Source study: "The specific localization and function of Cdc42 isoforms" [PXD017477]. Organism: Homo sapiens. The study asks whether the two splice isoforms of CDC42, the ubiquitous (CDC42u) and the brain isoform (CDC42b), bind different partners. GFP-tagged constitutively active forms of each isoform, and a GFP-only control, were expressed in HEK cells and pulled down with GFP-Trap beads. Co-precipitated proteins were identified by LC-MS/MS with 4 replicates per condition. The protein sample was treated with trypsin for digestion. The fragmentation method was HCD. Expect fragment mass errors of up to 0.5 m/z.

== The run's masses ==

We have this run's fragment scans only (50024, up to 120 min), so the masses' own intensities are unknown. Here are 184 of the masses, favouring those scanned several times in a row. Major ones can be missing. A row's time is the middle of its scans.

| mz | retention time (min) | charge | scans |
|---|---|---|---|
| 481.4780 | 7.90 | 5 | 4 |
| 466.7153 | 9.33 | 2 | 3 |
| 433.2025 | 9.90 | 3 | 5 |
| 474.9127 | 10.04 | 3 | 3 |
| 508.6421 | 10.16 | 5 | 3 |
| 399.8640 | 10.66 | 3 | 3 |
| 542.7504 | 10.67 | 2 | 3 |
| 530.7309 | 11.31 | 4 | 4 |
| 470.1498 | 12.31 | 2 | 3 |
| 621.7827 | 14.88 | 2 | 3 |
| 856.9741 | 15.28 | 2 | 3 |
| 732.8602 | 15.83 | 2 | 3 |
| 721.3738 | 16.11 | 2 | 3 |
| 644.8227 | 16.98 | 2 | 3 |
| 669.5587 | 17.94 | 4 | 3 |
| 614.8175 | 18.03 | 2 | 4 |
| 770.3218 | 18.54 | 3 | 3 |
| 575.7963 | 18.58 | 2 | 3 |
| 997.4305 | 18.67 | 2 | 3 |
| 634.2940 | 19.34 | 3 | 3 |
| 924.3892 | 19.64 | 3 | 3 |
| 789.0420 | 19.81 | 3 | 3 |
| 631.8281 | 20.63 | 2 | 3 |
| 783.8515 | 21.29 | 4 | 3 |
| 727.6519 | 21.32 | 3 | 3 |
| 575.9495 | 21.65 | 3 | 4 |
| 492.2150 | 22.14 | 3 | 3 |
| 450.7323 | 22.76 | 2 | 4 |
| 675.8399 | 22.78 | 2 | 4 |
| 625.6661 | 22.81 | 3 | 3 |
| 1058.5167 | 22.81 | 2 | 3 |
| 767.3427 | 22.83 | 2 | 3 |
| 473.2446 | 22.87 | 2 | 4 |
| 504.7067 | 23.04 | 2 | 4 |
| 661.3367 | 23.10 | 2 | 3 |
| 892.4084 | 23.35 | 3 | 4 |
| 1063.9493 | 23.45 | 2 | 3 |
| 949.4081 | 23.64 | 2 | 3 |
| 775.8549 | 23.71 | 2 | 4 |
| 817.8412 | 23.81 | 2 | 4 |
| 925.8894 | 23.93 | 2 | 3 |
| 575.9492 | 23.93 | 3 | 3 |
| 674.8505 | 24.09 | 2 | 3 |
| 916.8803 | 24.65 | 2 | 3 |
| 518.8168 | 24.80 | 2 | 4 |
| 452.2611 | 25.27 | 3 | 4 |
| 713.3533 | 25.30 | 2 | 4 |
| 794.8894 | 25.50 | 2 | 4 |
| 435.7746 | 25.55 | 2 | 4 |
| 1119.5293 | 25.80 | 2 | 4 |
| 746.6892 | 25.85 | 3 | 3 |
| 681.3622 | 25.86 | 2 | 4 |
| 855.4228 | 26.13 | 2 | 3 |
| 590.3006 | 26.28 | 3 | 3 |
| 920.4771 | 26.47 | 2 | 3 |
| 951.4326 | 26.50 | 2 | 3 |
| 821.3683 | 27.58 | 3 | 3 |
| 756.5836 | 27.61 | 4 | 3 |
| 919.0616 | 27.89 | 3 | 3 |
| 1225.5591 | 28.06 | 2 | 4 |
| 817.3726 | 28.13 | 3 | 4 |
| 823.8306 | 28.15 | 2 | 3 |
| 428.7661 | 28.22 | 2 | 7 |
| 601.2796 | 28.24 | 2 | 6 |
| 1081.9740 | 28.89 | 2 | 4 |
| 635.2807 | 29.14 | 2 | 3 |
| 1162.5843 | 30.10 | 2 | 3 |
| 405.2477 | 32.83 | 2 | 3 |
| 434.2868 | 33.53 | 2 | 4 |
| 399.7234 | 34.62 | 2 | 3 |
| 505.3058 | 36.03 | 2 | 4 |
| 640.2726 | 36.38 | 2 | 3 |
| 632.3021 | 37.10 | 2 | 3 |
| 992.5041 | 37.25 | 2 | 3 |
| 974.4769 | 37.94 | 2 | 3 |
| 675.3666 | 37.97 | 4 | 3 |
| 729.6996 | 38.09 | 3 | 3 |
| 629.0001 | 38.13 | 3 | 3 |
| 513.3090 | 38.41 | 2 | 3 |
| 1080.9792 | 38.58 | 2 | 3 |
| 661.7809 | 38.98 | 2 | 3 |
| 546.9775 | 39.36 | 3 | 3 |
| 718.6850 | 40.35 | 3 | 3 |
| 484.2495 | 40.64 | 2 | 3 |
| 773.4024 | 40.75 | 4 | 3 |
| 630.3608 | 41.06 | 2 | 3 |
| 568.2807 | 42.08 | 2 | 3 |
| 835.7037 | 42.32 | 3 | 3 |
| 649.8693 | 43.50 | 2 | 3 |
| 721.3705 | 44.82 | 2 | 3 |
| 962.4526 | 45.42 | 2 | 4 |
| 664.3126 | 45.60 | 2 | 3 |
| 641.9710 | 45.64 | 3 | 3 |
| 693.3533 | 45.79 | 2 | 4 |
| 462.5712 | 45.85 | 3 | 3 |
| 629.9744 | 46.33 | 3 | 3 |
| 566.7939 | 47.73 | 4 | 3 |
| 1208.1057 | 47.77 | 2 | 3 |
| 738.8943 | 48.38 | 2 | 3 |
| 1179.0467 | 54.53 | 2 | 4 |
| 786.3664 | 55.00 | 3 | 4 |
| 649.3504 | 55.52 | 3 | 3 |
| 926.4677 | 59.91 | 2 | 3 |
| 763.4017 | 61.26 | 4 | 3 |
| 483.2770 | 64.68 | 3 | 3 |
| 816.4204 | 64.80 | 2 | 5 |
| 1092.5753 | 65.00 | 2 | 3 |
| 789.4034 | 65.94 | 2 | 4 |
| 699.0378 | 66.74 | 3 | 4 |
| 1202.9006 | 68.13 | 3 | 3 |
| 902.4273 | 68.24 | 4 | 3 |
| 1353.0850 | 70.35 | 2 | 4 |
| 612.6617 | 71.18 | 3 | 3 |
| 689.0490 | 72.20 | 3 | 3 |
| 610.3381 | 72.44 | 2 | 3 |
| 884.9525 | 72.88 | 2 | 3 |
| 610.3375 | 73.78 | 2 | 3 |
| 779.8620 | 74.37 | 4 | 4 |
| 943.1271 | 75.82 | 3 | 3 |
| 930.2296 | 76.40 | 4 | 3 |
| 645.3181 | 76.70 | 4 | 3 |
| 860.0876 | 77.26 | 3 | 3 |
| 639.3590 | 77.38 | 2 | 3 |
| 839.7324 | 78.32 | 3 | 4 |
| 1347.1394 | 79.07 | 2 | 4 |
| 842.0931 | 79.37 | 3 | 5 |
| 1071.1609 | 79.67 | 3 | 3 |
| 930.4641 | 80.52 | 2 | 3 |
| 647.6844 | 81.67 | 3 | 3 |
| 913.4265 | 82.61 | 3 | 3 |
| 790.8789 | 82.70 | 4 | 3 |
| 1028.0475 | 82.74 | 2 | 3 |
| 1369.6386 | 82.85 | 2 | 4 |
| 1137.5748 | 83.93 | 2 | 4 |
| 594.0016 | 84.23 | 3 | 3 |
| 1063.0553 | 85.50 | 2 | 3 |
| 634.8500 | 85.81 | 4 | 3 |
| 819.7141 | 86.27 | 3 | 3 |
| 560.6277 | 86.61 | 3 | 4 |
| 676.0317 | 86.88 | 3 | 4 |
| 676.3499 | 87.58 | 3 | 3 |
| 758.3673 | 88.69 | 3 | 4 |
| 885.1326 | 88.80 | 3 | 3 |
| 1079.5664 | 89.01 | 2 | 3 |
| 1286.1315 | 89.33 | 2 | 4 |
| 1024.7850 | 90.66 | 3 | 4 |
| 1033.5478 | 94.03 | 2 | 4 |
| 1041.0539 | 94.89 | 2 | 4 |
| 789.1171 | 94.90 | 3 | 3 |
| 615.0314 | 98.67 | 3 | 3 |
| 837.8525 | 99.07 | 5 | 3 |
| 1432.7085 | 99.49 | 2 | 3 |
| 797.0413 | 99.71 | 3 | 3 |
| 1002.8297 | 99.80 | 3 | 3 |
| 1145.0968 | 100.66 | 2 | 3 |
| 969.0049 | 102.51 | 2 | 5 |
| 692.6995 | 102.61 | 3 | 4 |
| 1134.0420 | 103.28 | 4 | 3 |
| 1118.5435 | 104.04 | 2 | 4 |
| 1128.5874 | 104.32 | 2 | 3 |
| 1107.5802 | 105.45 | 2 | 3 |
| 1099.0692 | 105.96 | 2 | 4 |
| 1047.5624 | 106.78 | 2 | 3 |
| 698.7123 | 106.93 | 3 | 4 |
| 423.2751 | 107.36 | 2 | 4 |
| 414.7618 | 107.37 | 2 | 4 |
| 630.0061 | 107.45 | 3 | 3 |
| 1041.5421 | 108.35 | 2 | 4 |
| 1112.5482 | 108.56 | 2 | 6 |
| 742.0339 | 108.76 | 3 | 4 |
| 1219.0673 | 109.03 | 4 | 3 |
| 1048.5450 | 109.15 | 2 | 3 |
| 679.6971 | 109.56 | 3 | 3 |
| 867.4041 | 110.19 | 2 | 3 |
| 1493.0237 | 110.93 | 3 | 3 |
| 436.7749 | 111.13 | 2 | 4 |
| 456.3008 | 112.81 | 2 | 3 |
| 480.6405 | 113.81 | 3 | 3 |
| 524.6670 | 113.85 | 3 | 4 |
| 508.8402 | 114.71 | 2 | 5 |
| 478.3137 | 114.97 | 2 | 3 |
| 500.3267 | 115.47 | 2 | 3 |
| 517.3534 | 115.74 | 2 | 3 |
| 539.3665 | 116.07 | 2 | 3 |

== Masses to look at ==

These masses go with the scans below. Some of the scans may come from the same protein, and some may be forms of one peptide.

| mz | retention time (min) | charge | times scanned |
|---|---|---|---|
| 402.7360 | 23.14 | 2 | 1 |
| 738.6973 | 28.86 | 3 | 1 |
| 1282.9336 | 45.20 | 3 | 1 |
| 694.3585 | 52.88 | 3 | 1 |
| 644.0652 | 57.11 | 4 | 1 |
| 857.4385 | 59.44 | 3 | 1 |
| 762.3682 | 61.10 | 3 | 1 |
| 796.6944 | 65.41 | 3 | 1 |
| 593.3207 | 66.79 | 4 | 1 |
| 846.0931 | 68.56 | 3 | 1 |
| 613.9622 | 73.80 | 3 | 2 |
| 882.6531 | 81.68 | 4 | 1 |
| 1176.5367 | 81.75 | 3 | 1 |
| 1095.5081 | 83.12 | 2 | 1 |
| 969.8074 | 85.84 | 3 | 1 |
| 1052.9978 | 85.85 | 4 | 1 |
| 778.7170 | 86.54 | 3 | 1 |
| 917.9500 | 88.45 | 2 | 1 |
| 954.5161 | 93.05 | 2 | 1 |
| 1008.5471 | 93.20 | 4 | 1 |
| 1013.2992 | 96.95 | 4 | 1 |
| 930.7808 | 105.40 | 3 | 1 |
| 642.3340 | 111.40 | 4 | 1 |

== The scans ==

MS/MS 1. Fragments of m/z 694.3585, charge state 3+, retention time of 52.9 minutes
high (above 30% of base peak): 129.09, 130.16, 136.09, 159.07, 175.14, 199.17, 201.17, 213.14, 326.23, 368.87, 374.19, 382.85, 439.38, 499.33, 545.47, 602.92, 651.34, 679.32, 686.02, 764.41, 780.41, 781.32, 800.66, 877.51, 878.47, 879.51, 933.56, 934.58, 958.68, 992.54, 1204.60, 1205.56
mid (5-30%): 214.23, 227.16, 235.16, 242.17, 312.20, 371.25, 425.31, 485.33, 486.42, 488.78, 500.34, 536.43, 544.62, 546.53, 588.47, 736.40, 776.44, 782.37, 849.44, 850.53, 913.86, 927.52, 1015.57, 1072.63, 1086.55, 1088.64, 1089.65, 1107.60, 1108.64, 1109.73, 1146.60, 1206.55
Explained peaks: 175.14 (y1 +R); 679.32 (y6); 780.41 (y7 +T); 879.51 (y8 +V); 992.54 (y9 +I); 1107.60 (y10 +D); 1204.60 (y11 +P); 602.92 (y11++); 326.23 (b5++); 764.41 (b6 +L); 382.85 (b6++); 877.51 (b7 +L); 439.38 (b7++); 1089.65 (b9 +PD); 545.47 (b9++); 227.16 (b2-NH3); 536.43 (b9-H2O++); 736.40 (a6); 651.34 (b5 or b11++); 781.32 (y7 isotope); 878.47 (b7 isotope); 1108.64 (y10 isotope); 1205.56 (y11 isotope)
Sequence: ENRNHLLPDIVTCVQSSR
Probability: 0.90
Other possibilities: -
Protein: Cancer-related nucleoside-triphosphatase (NTPCR, Q9BSD7)

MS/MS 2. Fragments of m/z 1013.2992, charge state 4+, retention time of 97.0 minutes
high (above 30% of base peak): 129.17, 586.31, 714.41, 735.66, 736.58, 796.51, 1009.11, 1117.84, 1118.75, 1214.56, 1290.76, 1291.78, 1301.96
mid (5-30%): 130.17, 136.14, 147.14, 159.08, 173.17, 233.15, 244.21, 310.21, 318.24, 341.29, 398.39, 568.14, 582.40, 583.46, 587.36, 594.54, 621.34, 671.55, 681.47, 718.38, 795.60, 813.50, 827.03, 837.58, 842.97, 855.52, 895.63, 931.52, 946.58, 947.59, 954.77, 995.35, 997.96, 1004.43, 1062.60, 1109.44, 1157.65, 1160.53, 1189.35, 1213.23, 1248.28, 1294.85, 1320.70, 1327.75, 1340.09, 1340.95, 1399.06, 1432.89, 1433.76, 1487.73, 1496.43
Explained peaks: 147.14 (y1 +K); 310.21 (y2 +Y); 671.55 (y11++); 735.66 (y12++ +K); 1117.84 (y19++); 1340.09 (y23++); 931.52 (y24+++ +L); 1496.43 (y26++ +EA); 997.96 (y26+++); 244.21 (b2 +KD); 594.54 (b12++); 795.60 (b16++); 1290.76 (b25++); 1214.56 (b34+++); 1301.96 (b36+++ +VY); 129.17 (y1-H2O); 136.14 (imm Y)
Sequence: KDGNASGTTLLEALDCILPPTRPTDKPLRLPLQDVYK via the M+1 peak
Probability: 0.75
Other possibilities: KDGN[+0.9840]ASGTTLLEALDCILPPTRPTDKPLRLPLQDVYK - 0.10; something unlisted - 0.15
Protein: Elongation factor 1-alpha 1 (EEF1A1, P68104) (or a close relative)

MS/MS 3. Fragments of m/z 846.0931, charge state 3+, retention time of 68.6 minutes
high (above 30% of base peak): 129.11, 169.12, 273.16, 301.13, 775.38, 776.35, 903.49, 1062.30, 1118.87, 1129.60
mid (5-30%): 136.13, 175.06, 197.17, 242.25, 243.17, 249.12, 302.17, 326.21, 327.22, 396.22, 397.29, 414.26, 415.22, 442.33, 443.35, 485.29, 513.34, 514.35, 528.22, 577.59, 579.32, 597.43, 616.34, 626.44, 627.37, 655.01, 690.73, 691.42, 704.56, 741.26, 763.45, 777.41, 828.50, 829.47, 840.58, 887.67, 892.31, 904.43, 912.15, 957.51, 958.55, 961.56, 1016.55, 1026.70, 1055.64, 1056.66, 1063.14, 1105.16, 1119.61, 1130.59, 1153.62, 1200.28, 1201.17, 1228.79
Explained peaks: 175.06 (y1 +R); 775.38 (y6); 903.49 (y7 +K); 1016.55 (y8 +L); 1129.60 (y9 +L); 1228.79 (y10 +V); 887.67 (y15++); 1026.70 (y17++ +MF); 1062.30 (y18++ +A); 1118.87 (y19++ +I); 1200.28 (y20++ +Y); 301.13 (b2 +HY); 414.26 (b3 +I); 485.29 (b4 +A); 616.34 (b5 +M); 763.45 (b6 +F); 892.31 (b7 +E); 655.01 (b11++); 704.56 (b12++ +V); 396.22 (b3-H2O); 273.16 (a2); 136.13 (imm Y); 397.29 (b3-H2O isotope); 776.35 (y6 isotope); 904.43 (y7 isotope); 1130.59 (y9 isotope)
Sequence: HYIAMFESSQNVLLKPTESWR
Probability: 0.99
Other possibilities: -
Protein: Exportin-4 (XPO4, Q9C0E2)

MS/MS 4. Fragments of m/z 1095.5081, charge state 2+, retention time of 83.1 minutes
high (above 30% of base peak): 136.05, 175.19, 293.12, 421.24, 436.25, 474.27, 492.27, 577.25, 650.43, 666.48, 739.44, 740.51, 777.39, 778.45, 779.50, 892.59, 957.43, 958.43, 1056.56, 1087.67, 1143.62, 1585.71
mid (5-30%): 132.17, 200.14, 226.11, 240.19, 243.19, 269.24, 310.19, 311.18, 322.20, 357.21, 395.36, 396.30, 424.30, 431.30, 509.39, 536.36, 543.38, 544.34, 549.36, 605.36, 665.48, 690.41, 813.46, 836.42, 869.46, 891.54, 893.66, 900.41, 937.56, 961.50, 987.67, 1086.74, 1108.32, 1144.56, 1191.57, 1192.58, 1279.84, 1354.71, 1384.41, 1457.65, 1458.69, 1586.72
Explained peaks: 474.27 (y4); 577.25 (y5 +C); 690.41 (y6 +L); 777.39 (y7 +S); 961.50 (y9 +AI); 1191.57 (y11 +TE); 1354.71 (y12 +Y); 1457.65 (y13 +C); 1585.71 (y14 +Q); 293.12 (b2 +YE); 421.24 (b3 +Q); 492.27 (b4 +A); 605.36 (b5 +I); 836.42 (b7 +QC); 1086.74 (precursor-H2O++); 1192.58 (y11 isotope); 1458.69 (y13 isotope); 1586.72 (y14 isotope)
Sequence: YEQAIQCYTEAISLCPTEK
Probability: 0.90
Other possibilities: -
Protein: Mitochondrial import receptor subunit TOM70 (TOMM70, O94826)

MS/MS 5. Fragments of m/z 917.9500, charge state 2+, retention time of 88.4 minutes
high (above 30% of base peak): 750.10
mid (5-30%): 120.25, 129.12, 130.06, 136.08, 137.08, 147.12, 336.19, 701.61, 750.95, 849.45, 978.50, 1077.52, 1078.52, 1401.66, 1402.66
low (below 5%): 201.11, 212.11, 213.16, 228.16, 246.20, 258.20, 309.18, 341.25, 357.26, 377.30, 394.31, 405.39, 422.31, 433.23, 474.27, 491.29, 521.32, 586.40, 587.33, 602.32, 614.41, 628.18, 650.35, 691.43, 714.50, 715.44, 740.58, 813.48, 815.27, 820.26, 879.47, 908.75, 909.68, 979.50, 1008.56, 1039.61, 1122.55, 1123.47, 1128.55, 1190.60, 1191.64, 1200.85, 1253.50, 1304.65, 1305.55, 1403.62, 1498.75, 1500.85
Explained peaks: 147.12 (y1 +K); 246.20 (y2 +V); 377.30 (y3 +M); 491.29 (y4 +N); 691.43 (y6 +AE); 849.45 (y8 +SA); 978.50 (y9 +E); 1077.52 (y10 +V); 1190.60 (y11 +I); 1304.65 (y12 +N); 1401.66 (y13 +P); 1498.75 (y14 +P); 750.10 (y14++); 336.19 (b3 +MGF); 433.23 (b4 +P); 129.12 (y1-H2O); 228.16 (y2-H2O); 474.27 (y4-NH3); 602.32 (y5-H2O); 120.25 (imm F); 979.50 (y9 isotope); 1078.52 (y10 isotope); 1191.64 (y11 isotope); 1402.66 (y13 isotope)
Sequence: MGFPPNIVESAAENMVK via the M+1 peak
Probability: 0.90
Other possibilities: -
Protein: Succinate--CoA ligase [ADP-forming] subunit beta, mitochondrial (SUCLA2, Q9P2R7)

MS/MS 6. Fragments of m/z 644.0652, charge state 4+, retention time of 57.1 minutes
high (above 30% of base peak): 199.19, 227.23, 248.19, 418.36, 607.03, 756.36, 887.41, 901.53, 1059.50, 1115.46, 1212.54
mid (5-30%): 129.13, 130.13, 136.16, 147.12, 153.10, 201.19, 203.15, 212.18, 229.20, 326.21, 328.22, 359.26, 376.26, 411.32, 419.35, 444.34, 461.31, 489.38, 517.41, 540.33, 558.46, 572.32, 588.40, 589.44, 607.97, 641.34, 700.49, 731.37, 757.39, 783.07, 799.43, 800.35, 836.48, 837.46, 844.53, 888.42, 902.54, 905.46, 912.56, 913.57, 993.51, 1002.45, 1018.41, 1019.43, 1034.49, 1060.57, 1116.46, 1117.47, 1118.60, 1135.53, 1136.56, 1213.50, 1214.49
Explained peaks: 147.12 (y1 +K); 248.19 (y2 +T); 411.32 (y3 +Y); 540.33 (y4 +E); 641.34 (y5 +T); 756.36 (y6 +D); 887.41 (y7 +M); 1034.49 (y8 +M[+15.9949]); 129.13 (y1-H2O); 199.19 (b2-H2O); 359.26 (a4); 136.16 (imm Y); 757.39 (y6 isotope); 888.42 (y7 isotope)
Sequence: ICAVGITKLLTECPPM[+15.9949]MDTEYTK
Probability: 0.75
Other possibilities: ICAVGITKLLTECP[+15.9949]PMMDTEYTK - 0.05; ICAVGITKLLTECPPMM[+15.9949]DTEYTK - 0.05
Protein: Exportin-2 (CSE1L, P55060)

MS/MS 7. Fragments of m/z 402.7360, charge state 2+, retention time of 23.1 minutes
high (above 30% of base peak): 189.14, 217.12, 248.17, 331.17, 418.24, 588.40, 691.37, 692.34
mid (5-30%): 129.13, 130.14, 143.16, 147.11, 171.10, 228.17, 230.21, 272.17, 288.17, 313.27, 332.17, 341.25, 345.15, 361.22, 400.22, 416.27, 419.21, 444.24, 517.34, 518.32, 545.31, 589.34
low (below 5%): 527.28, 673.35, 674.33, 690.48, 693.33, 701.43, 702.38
Explained peaks: 147.11 (y1 +K); 248.17 (y2 +T); 361.22 (y3 +I); 418.24 (y4 +G); 517.34 (y5 +V); 588.40 (y6 +A); 691.37 (y7 +C); 217.12 (b2 +IC); 288.17 (b3 +A); 444.24 (b5 +VG); 129.13 (y1-H2O); 230.21 (y2-H2O); 400.22 (y4-H2O); 673.35 (y7-H2O); 189.14 (a2); 416.27 (a5); 419.21 (y4 isotope); 518.32 (y5 isotope); 589.34 (y6 isotope); 692.34 (y7 isotope)
Sequence: ICAVGITK
Probability: 0.90
Other possibilities: -
Protein: Exportin-2 (CSE1L, P55060)

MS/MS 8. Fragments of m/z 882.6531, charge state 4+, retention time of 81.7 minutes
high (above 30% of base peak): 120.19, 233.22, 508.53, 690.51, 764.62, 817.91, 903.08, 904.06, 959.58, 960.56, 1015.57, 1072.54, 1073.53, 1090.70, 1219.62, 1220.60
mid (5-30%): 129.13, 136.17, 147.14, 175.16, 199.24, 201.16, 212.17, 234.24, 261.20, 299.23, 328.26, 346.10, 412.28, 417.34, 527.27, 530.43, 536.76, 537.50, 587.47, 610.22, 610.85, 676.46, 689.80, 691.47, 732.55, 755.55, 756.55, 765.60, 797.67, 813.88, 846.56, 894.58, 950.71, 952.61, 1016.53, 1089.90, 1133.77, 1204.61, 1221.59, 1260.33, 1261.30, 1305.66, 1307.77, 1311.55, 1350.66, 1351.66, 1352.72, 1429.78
Explained peaks: 147.14 (y1 +K); 530.43 (y5); 587.47 (y6 +G); 690.51 (y7 +C); 346.10 (y7++); 1015.57 (y10 +PDI); 508.53 (y10++); 1072.54 (y11 +G); 536.76 (y11++); 1219.62 (y12 +F); 1350.66 (y13 +M); 732.55 (y14++ +I); 1133.77 (y21++); 261.20 (b2 +LF); 894.58 (b16++); 1305.66 (b23++); 129.13 (y1-H2O); 233.22 (a2); 1089.90 (y30+++ or b19++); 120.19 (imm F); 136.17 (imm Y); 691.47 (y7 isotope); 1073.53 (y11 isotope); 1220.60 (y12 isotope); 1351.66 (y13 isotope)
Sequence: LFPNSLDQTDMHGDSEYNIMFGPDICGPGTKK
Probability: 0.90
Other possibilities: -
Protein: Calreticulin (CALR, P27797)

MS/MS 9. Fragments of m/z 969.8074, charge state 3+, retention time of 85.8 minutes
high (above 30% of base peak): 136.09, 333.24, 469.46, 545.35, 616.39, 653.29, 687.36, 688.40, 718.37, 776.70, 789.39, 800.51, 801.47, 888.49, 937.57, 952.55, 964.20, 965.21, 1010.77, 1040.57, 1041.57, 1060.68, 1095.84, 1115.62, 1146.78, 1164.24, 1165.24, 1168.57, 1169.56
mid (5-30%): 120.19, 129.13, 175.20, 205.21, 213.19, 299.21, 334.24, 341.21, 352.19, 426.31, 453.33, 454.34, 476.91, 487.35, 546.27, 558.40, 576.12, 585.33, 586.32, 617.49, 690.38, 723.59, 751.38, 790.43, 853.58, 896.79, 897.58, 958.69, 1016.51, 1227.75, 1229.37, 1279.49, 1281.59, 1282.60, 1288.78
Explained peaks: 175.20 (y1 +R); 333.24 (y3 +GT); 545.35 (y5 +PD); 616.39 (y6 +A); 687.36 (y7 +A); 800.51 (y8 +L); 937.57 (y9 +H); 469.46 (y9++); 1040.57 (y10 +C); 1168.57 (y11 +Q); 1281.59 (y12 +I); 1010.77 (y18++); 1095.84 (y20++ +AV); 1164.24 (y21++ +H); 776.70 (y21+++); 205.21 (b2 +GF); 352.19 (b3 +F); 453.33 (b4 +T); 718.37 (b6 +QH); 789.39 (b7 +A); 888.49 (b8 +V); 1016.51 (b9 +Q); 1115.62 (b10 +V); 558.40 (b10++); 1146.78 (b20++); 690.38 (a6); 964.20 (precursor-H2O+++); 120.19 (imm F); 136.09 (imm Y); 546.27 (y5 isotope); 617.49 (y6 isotope); 688.40 (y7 isotope); 790.43 (b7 isotope); 801.47 (y8 isotope); 1041.57 (y10 isotope); 1169.56 (y11 isotope); 1282.60 (y12 isotope)
Sequence: GFFTQHAVQVFNSYIQCHLAAPDGTR
Probability: 0.90
Other possibilities: -
Protein: Exportin-4 (XPO4, Q9C0E2)

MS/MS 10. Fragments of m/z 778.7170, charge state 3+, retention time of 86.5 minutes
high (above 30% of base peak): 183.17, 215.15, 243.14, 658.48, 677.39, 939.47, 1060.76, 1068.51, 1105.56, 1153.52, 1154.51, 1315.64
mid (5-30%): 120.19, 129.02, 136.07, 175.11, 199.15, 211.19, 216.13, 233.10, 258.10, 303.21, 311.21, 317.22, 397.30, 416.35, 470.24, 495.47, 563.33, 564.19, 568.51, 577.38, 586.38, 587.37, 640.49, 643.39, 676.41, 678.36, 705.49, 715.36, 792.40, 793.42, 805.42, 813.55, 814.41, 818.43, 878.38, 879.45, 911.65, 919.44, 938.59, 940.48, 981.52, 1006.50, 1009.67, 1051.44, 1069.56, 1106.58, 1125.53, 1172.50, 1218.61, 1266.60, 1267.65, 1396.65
Explained peaks: 175.11 (y1 +R); 303.21 (y2 +Q); 416.35 (y3 +I); 563.33 (y4 +F); 677.39 (y5 +N); 792.40 (y6 +D); 939.47 (y7 +F); 1068.51 (y8 +E); 1009.67 (y16++); 317.22 (b3 +TNT); 643.39 (b6 +AVR); 1006.50 (b9 +PYC); 1153.52 (b10 +F); 577.38 (b10++); 1266.60 (b11 +I); 199.15 (b2-NH3); 495.47 (b9-NH3++); 568.51 (b10-H2O++); 120.19 (imm F); 136.07 (imm Y); 678.36 (y5 isotope); 793.42 (y6 isotope); 940.48 (y7 isotope); 1069.56 (y8 isotope); 1267.65 (b11 isotope)
Sequence: TNTAVRPYCFIEFDNFIQR
Probability: 0.90
Other possibilities: -
Protein: Vesicle-trafficking protein SEC22a (SEC22A, Q96IW7)

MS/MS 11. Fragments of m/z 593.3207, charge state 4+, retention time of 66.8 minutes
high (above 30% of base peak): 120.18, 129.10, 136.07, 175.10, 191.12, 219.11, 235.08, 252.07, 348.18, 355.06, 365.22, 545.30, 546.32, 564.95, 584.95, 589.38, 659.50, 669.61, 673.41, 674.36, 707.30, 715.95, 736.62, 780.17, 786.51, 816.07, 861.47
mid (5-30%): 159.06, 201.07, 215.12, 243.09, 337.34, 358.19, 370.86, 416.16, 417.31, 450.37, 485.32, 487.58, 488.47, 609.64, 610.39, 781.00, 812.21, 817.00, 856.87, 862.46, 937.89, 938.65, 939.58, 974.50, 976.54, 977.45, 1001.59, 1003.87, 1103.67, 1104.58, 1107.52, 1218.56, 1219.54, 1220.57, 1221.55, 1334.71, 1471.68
Explained peaks: 175.10 (y1 +R); 416.16 (y3 +QI); 545.30 (y4 +E); 673.41 (y5 +K); 786.51 (y6 +L); 450.37 (y7++ +I); 856.87 (y14++); 937.89 (y15++ +Y); 1003.87 (y16++ +M); 669.61 (y16+++); 707.30 (y17+++ +L); 252.07 (b2 +NH); 365.22 (b3 +L); 1471.68 (b12); 736.62 (b12++); 609.64 (b15+++ +ILK); 812.21 (y13-H2O++); 235.08 (b2-NH3); 348.18 (b3-NH3); 337.34 (y5++ or a3); 136.07 (imm Y); 546.32 (y4 isotope); 674.36 (y5 isotope)
Sequence: NHLMYAVREEVEILKEQIR
Probability: 0.99
Other possibilities: -
Protein: Isoform 2 of TSC22 domain family protein 3 (TSC22D3, Q99576-3) (or a close relative)

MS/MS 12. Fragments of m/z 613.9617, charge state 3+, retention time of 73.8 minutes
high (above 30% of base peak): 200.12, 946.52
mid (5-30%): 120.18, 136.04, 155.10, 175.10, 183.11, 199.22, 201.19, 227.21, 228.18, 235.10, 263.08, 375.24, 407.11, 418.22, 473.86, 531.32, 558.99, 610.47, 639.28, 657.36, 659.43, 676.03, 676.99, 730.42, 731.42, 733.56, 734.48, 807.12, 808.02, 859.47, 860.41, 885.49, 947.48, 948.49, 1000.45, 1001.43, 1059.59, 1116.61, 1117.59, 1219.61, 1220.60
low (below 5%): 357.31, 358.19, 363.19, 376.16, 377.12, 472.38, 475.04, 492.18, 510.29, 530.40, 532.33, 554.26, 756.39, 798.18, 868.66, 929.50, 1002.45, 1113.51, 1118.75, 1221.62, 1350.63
Explained peaks: 175.10 (y1 +R); 418.22 (y3 +KD); 531.32 (y4 +L); 659.43 (y5 +Q); 730.42 (y6 +A); 859.47 (y7 +E); 946.52 (y8 +S); 473.86 (y8++); 1059.59 (y9 +I); 530.40 (y9++); 1116.61 (y10 +G); 558.99 (y10++); 1219.61 (y11 +C); 610.47 (y11++); 1350.63 (y12 +M); 676.03 (y12++); 733.56 (y13++ +D); 807.12 (y14++ +F); 228.18 (b2 +NL); 375.24 (b3 +F); 929.50 (y8-NH3); 358.19 (b3-NH3); 200.12 (a2); 120.18 (imm F); 532.33 (y4 isotope); 731.42 (y6 isotope); 860.41 (y7 isotope); 947.48 (y8 isotope); 1117.59 (y10 isotope); 1220.60 (y11 isotope)
Sequence: NLFDMCGISEAQLKDR
Probability: 0.90
Other possibilities: -
Protein: Actin nucleation-promoting factor WASL (WASL, O00401)

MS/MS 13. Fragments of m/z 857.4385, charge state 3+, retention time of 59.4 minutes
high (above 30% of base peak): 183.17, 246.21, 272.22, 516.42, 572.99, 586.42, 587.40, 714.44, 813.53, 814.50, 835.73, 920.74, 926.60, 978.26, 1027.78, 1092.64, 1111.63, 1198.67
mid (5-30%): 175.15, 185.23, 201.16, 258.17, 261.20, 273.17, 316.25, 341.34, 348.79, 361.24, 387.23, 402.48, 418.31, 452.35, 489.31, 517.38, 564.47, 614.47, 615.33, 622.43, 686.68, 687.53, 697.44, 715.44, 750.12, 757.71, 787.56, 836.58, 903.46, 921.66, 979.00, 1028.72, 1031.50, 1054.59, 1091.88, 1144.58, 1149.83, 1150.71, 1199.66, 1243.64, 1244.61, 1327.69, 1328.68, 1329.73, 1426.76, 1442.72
Explained peaks: 1243.64 (y11); 622.43 (y11++); 1149.83 (y20++); 516.42 (b5); 1198.67 (b11); 1327.69 (b12 +E); 978.26 (b18++); 258.17 (y2-NH3); 813.53 (b15-H2O++); 517.38 (b5 isotope); 1199.66 (b11 isotope); 1244.61 (y11 isotope); 1328.68 (b12 isotope)
Sequence: SQGQDLQEQLAEGCRLAQQLVQK
Probability: 0.90
Other possibilities: -
Protein: NBPF family member NBPF12 (NBPF12, Q5TAG4)

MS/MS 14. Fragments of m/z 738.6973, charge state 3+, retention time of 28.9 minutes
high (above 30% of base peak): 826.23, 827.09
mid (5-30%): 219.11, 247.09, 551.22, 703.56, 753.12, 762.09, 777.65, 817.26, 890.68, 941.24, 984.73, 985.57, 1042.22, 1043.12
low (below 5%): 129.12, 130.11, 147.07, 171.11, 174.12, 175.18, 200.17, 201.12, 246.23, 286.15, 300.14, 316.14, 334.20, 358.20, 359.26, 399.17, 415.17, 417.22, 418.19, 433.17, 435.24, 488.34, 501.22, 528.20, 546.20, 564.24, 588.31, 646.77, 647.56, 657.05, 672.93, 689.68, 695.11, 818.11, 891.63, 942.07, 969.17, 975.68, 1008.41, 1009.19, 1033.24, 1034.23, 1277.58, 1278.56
Explained peaks: 147.07 (y1 +K); 246.23 (y2 +V); 359.26 (y3 +I); 488.34 (y4 +E); 647.56 (y10++); 777.65 (y12++ +PY); 826.23 (y13++ +P); 890.68 (y14++ +E); 941.24 (y15++ +T); 984.73 (y16++ +S); 1042.22 (y17++ +D); 247.09 (b2 +MD); 334.20 (b3 +S); 435.24 (b4 +T); 564.24 (b5 +E); 1008.41 (b9); 129.12 (y1-H2O); 130.11 (y1-NH3); 417.22 (b4-H2O); 546.20 (b5-H2O); 219.11 (a2)
Sequence: MDSTEPPYSQKR(+14.02)YEEIVK
Probability: 0.50
Other possibilities: MDSTEPPYSQK(+14.02)RYEEIVK - 0.30; something unlisted - 0.20
Protein: Elongation factor 1-alpha 1 (EEF1A1, P68104) (or a close relative)

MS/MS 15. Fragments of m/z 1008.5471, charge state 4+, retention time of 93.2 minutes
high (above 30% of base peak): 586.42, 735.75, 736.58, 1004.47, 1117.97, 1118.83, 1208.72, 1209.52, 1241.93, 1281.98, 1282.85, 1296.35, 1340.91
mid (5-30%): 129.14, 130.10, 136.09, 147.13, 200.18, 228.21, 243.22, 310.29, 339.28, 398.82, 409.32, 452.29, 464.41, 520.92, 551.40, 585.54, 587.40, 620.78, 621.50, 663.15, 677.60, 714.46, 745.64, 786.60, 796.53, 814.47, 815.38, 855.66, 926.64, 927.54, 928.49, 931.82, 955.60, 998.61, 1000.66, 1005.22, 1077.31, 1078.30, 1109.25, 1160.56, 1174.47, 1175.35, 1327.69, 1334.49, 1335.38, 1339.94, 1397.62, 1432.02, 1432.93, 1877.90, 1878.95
Explained peaks: 147.13 (y1 +K); 310.29 (y2 +Y); 409.32 (y3 +V); 735.75 (y12++); 1117.97 (y19++); 745.64 (y19+++); 1174.47 (y20++ +L); 1339.94 (y23++ +DCI); 1432.02 (y25++ +AL); 814.47 (b9); 927.54 (b10 +L); 464.41 (b10++); 520.92 (b11++ +L); 585.54 (b12++ +E); 620.78 (b13++ +A); 677.60 (b14++ +L); 786.60 (b16++ +DC); 1208.72 (b34+++); 129.14 (y1-H2O); 1281.98 (b25++ or y22++); 1004.47 (precursor-H2O++++); 136.09 (imm Y); 928.49 (b10 isotope)
Sequence: KDGNASGTT[-18.0106]LLEALDCILPPTRPTDKPLRLPLQDVYK
Probability: 0.10
Other possibilities: KDGNASGTTLLE[-18.0106]ALDCILPPTRPTDKPLRLPLQDVYK - 0.10; KD[-18.0106]GNASGTTLLEALDCILPPTRPTDKPLRLPLQDVYK - 0.05; KDGNASGT[-18.0106]TLLEALDCILPPTRPTDKPLRLPLQDVYK - 0.05; something unlisted - 0.70
Protein: Elongation factor 1-alpha 1 (EEF1A1, P68104) (or a close relative), if the peptide is right

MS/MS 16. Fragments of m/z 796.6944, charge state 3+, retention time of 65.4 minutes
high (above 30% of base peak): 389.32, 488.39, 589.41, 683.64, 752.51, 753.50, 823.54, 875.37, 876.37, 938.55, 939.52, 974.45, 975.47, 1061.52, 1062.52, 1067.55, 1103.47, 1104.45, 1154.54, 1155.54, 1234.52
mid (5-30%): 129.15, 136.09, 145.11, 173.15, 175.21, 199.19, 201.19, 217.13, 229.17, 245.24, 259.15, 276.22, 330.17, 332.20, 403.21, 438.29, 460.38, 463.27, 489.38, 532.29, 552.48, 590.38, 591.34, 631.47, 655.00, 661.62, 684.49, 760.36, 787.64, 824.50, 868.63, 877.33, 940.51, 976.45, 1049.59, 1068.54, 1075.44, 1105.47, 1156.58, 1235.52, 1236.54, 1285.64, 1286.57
Explained peaks: 175.21 (y1 +R); 276.22 (y2 +T); 389.32 (y3 +L); 488.39 (y4 +V); 589.41 (y5 +T); 752.51 (y6 +Y); 823.54 (y7 +A); 938.55 (y8 +D); 1067.55 (y9 +E); 1154.54 (y10 +S); 1285.64 (y11 +M); 631.47 (b5); 760.36 (b6 +E); 875.37 (b7 +D); 438.29 (b7++); 974.45 (b8 +V); 1103.47 (b9 +E); 552.48 (b9++); 1234.52 (b10 +M); 661.62 (b11++ +S); 259.15 (y2-NH3); 1049.59 (y9-H2O); 136.09 (imm Y); 489.38 (y4 isotope); 590.38 (y5 isotope); 753.50 (y6 isotope); 824.50 (y7 isotope); 876.37 (b7 isotope); 939.52 (y8 isotope); 975.47 (b8 isotope); 1068.54 (y9 isotope); 1104.45 (b9 isotope); 1155.54 (y10 isotope); 1235.52 (b10 isotope); 1286.57 (y11 isotope)
Sequence: IRCEEEDVEMSEDAYTVLTR
Probability: 0.90
Other possibilities: -
Protein: RuvB-like 2 (RUVBL2, Q9Y230)

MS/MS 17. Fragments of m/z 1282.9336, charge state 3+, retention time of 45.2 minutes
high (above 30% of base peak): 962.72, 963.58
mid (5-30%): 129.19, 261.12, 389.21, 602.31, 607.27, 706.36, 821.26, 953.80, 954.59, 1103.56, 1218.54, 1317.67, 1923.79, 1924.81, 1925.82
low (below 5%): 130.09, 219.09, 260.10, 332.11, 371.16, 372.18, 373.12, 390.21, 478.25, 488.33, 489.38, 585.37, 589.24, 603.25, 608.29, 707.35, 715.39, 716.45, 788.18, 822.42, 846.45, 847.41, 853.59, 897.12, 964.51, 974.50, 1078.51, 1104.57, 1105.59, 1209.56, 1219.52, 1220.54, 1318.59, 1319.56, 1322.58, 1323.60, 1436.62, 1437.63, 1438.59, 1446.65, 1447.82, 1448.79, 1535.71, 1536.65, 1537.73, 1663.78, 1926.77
Explained peaks: none made
Sequence: unassigned

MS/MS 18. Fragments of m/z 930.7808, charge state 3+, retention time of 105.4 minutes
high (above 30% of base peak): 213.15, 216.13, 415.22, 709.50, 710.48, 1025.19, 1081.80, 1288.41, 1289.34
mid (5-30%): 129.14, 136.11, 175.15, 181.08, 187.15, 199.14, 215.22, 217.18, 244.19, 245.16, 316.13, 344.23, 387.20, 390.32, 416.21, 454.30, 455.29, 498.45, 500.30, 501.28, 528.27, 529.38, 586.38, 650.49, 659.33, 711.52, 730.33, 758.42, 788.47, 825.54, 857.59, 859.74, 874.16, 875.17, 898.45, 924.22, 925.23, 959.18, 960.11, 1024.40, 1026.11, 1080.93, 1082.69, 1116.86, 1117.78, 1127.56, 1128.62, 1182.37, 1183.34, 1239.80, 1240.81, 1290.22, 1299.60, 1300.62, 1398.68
Explained peaks: 175.15 (y1 +R); 498.45 (y4 +PLI); 709.50 (y6 +PN); 586.38 (y10++); 1299.60 (y11 +K); 650.49 (y11++); 1398.68 (y12 +V); 874.16 (y15++ +NSF); 959.18 (y17++ +AV); 1024.40 (y18++ +M); 1116.86 (y20++ +AI); 1182.37 (y21++ +M); 788.47 (y21+++); 1239.80 (y22++ +D); 1288.41 (y23++ +P); 216.13 (b2 +SQ); 199.14 (b2-NH3); 1080.93 (y19++ or b20-H2O++); 710.48 (y6 isotope)
Sequence: SQPDMAIMAVNSFVKDCEDPNPLIR
Probability: 0.90
Other possibilities: -
Protein: AP-2 complex subunit beta (AP2B1, P63010)

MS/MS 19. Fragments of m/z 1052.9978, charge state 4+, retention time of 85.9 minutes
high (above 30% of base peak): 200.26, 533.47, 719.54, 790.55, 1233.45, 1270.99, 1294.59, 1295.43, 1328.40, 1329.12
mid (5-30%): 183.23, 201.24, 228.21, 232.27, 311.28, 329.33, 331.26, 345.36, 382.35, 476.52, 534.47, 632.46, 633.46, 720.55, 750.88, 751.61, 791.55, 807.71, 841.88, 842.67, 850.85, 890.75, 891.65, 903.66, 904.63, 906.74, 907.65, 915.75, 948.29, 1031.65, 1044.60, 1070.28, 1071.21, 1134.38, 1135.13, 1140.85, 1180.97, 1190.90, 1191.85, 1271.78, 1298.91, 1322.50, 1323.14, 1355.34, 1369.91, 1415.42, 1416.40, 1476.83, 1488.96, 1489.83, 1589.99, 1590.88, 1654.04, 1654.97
Explained peaks: 232.27 (y2 +GR); 345.36 (y3 +L); 476.52 (y4 +M); 533.47 (y5 +G); 632.46 (y6 +V); 719.54 (y7 +S); 790.55 (y8 +A); 903.66 (y9 +L); 1031.65 (y10 +Q); 890.75 (y16++); 948.29 (y17++ +D); 1070.28 (y19++ +ED); 1134.38 (y20++ +Q); 1190.90 (y21++ +L); 1298.91 (y23++ +SE); 1355.34 (y24++ +I); 1180.97 (y31+++); 1270.99 (y34+++ +NGV); 1294.59 (y35+++ +A); 1328.40 (y36+++ +T); 228.21 (b2 +NL); 329.33 (b3 +T); 807.71 (b15++); 915.75 (b17++ +SE); 1415.42 (b25++); 1488.96 (b26++ +F); 1589.99 (b28++ +SD); 1654.04 (b29++ +Q); 1140.85 (b30+++ +L); 311.28 (b3-H2O); 382.35 (b4-H2O); 200.26 (a2); 534.47 (y5 isotope); 633.46 (y6 isotope); 720.55 (y7 isotope); 791.55 (y8 isotope); 904.63 (y9 isotope)
Sequence: NLTANGVASREEEEISELQEDDRDQFSDQLASVGMLGR
Probability: 0.99
Other possibilities: -
Protein: Exportin-4 (XPO4, Q9C0E2)

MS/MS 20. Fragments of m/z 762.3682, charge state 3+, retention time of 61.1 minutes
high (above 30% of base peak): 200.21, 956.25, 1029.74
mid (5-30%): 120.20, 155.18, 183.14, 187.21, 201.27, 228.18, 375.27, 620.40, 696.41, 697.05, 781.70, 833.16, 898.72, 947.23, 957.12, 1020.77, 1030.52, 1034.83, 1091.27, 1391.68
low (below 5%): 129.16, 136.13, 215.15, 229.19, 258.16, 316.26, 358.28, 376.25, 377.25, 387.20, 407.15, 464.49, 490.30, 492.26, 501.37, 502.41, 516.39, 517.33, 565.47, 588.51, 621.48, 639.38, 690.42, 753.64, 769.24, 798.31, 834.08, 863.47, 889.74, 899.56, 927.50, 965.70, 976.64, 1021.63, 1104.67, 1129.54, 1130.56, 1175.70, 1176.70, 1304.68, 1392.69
Relative to scan 12, the neutral mass is about 445.22 Da heavier. Recurring here: that scan's b2 and b3. Moved by the same mass: that scan's y1 to 620.40 (y5 here), y3 to 863.47 (y7 here), y4 to 976.64 (y8 here), y5 to 1104.67 (y9 here), y6 to 1175.70 (y10 here).
Explained peaks: 620.40 (y5); 863.47 (y7 +KD); 976.64 (y8 +L); 1104.67 (y9 +Q); 1175.70 (y10 +A); 588.51 (y10++); 1304.68 (y11 +E); 1391.68 (y12 +S); 781.70 (y14++ +GI); 833.16 (y15++ +C); 898.72 (y16++ +M); 956.25 (y17++ +D); 1029.74 (y18++ +F); 228.18 (b2 +NL); 375.27 (b3 +F); 490.30 (b4 +D); 129.16 (y1-H2O); 1020.77 (y18-H2O++); 358.28 (b3-NH3); 200.21 (a2); 120.20 (imm F); 1176.70 (y10 isotope); 1392.69 (y12 isotope)
Sequence: NLFDMCGISEAQLKDRETSK
Probability: 0.90
Other possibilities: -
Protein: Actin nucleation-promoting factor WASL (WASL, O00401)

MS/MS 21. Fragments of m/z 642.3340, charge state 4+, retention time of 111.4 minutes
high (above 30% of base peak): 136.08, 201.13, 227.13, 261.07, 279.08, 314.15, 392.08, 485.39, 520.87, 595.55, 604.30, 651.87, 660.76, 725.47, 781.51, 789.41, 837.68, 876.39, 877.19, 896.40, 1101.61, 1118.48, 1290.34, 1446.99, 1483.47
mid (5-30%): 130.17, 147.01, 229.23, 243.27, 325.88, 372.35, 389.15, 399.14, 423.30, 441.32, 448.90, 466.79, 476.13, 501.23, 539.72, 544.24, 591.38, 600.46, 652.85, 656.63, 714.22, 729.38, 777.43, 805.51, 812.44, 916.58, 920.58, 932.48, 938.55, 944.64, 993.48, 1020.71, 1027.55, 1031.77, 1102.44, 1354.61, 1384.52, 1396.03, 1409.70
Explained peaks: 147.01 (y1 +K); 544.24 (y4 +PHY); 932.48 (y7 +CER); 466.79 (y7++); 1118.48 (y9 +SV); 651.87 (y11++ +LA); 725.47 (y12++ +F); 789.41 (y13++ +Q); 938.55 (y16++ +NAI); 1031.77 (y18++ +VS); 279.08 (b2 +YD); 392.08 (b3 +L); 604.30 (b5 +LV); 805.51 (b7 +SN); 876.39 (b8 +A); 812.44 (y6-NH3); 261.07 (b2-H2O); 136.08 (imm Y)
Sequence: YDLLVSNAIQFLASVCERPHYK
Probability: 0.90
Other possibilities: -
Protein: Exportin-2 (CSE1L, P55060)

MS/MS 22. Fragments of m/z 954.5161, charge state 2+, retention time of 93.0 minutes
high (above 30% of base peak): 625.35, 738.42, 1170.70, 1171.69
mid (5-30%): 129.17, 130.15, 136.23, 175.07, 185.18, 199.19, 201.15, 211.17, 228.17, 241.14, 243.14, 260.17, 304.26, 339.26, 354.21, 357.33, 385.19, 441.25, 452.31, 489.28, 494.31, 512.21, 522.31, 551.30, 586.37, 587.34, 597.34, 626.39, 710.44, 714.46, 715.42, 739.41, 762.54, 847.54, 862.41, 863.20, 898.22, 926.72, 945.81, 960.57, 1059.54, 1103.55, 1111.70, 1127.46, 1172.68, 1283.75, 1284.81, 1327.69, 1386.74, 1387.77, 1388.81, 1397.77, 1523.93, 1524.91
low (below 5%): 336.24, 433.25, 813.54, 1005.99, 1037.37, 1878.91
Explained peaks: 175.07 (y1 +R); 304.26 (y2 +E); 433.25 (y3 +E); 847.54 (y7); 960.57 (y8 +L); 1170.70 (y10 +PL); 1283.75 (y11 +I); 1386.74 (y12 +C); 1523.93 (y13 +H); 762.54 (y13++); 862.41 (y15++ +AE); 898.22 (y16++ +A); 185.18 (b2 +IA); 385.19 (b4 +AE); 522.31 (b5 +H); 625.35 (b6 +C); 738.42 (b7 +I); 228.17 (a3); 357.33 (a4); 494.31 (a5); 597.34 (a6); 710.44 (a7); 945.81 (precursor-H2O++); 626.39 (b6 isotope); 739.41 (b7 isotope); 1171.69 (y10 isotope); 1284.81 (y11 isotope); 1387.77 (y12 isotope); 1524.91 (y13 isotope)
Sequence: IAAEHCIPLLTSLLEER
Probability: 0.90
Other possibilities: -
Protein: Exportin-4 (XPO4, Q9C0E2)

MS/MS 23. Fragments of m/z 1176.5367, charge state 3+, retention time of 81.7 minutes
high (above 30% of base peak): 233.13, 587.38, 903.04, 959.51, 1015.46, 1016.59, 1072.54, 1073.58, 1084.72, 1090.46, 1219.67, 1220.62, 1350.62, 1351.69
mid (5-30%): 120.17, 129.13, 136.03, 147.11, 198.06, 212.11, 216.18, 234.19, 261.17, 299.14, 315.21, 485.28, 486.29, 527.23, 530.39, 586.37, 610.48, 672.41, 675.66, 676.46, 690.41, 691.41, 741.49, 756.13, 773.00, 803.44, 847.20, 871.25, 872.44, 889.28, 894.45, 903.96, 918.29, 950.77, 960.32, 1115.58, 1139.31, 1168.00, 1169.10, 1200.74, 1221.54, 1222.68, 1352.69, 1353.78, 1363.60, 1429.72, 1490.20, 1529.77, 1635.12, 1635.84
The same neutral mass as scan 8, at another charge and at about the same time. Shared peaks include that scan's y1, y5, y6, y7, y10, y11, y12 and y13.
Explained peaks: 147.11 (y1 +K); 530.39 (y5); 587.38 (y6 +G); 690.41 (y7 +C); 803.44 (y8 +I); 1015.46 (y10 +PD); 1072.54 (y11 +G); 1219.67 (y12 +F); 610.48 (y12++); 1350.62 (y13 +M); 871.25 (y16++ +YNI); 756.13 (y21+++); 261.17 (b2 +LF); 672.41 (b6); 894.45 (b16++); 129.13 (y1-H2O); 233.13 (a2); 120.17 (imm F); 136.03 (imm Y); 1073.58 (y11 isotope); 1220.62 (y12 isotope); 1351.69 (y13 isotope)
Sequence: LFPNSLDQTDMHGDSEYNIMFGPDICGPGTKK
Probability: 0.90
Other possibilities: -
Protein: Calreticulin (CALR, P27797)

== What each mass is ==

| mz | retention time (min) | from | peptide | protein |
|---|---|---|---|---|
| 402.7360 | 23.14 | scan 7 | ICAVGITK | CSE1L |
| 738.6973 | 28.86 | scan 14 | MDSTEPPYSQKR(+14.02)YEEIVK (site uncertain) | EEF1A1 (or a close relative) |
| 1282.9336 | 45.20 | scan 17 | unlabelled | - |
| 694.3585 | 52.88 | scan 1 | ENRNHLLPDIVTCVQSSR | NTPCR |
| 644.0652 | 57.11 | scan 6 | ICAVGITKLLTECPPM[+15.9949]MDTEYTK (site uncertain) | CSE1L |
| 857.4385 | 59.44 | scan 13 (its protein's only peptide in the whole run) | SQGQDLQEQLAEGCRLAQQLVQK | NBPF12 (rests on one peptide) |
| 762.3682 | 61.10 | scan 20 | NLFDMCGISEAQLKDRETSK | WASL |
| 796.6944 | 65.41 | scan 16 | IRCEEEDVEMSEDAYTVLTR | RUVBL2 |
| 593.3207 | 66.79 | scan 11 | NHLMYAVREEVEILKEQIR | TSC22D3 (or a close relative) |
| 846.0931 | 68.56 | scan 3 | HYIAMFESSQNVLLKPTESWR | XPO4 |
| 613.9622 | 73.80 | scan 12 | NLFDMCGISEAQLKDR | WASL |
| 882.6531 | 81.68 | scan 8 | LFPNSLDQTDMHGDSEYNIMFGPDICGPGTKK | CALR |
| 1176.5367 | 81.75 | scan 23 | LFPNSLDQTDMHGDSEYNIMFGPDICGPGTKK | CALR |
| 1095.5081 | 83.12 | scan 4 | YEQAIQCYTEAISLCPTEK | TOMM70 |
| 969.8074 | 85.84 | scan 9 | GFFTQHAVQVFNSYIQCHLAAPDGTR | XPO4 |
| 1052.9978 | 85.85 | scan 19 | NLTANGVASREEEEISELQEDDRDQFSDQLASVGMLGR | XPO4 |
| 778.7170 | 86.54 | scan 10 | TNTAVRPYCFIEFDNFIQR | SEC22A |
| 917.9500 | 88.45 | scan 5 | MGFPPNIVESAAENMVK via the M+1 peak | SUCLA2 |
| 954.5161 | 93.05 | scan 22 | IAAEHCIPLLTSLLEER | XPO4 |
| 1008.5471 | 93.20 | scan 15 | KDGNASGTT[-18.0106]LLEALDCILPPTRPTDKPLRLPLQDVYK (only a guess) | EEF1A1 (or a close relative), if the peptide is right |
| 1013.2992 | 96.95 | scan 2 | KDGNASGTTLLEALDCILPPTRPTDKPLRLPLQDVYK via the M+1 peak (uncertain) | EEF1A1 (or a close relative) |
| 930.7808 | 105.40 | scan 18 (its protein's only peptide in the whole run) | SQPDMAIMAVNSFVKDCEDPNPLIR | AP2B1 (rests on one peptide) |
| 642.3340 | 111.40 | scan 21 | YDLLVSNAIQFLASVCERPHYK | CSE1L |

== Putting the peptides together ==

- Scans 2 and 14: 2 peptides of Elongation factor 1-alpha 1 (EEF1A1, P68104). These scans cover residues 155-172 and 219-255 of its 462 residues. Each could also come from a close relative. Scan 15 may belong here too.
- Scans 3, 9, 19 and 22: 4 peptides of Exportin-4 (XPO4, Q9C0E2). These scans cover residues 246-266 and 423-503 of its 1151 residues.
- Scans 6, 7 and 21: 3 peptides of Exportin-2 (CSE1L, P55060). These scans cover residues 310-331 and 841-863 of its 971 residues.
- Scans 12 and 20: 2 peptides of Actin nucleation-promoting factor WASL (WASL, O00401). These scans cover residues 234-253 of its 505 residues.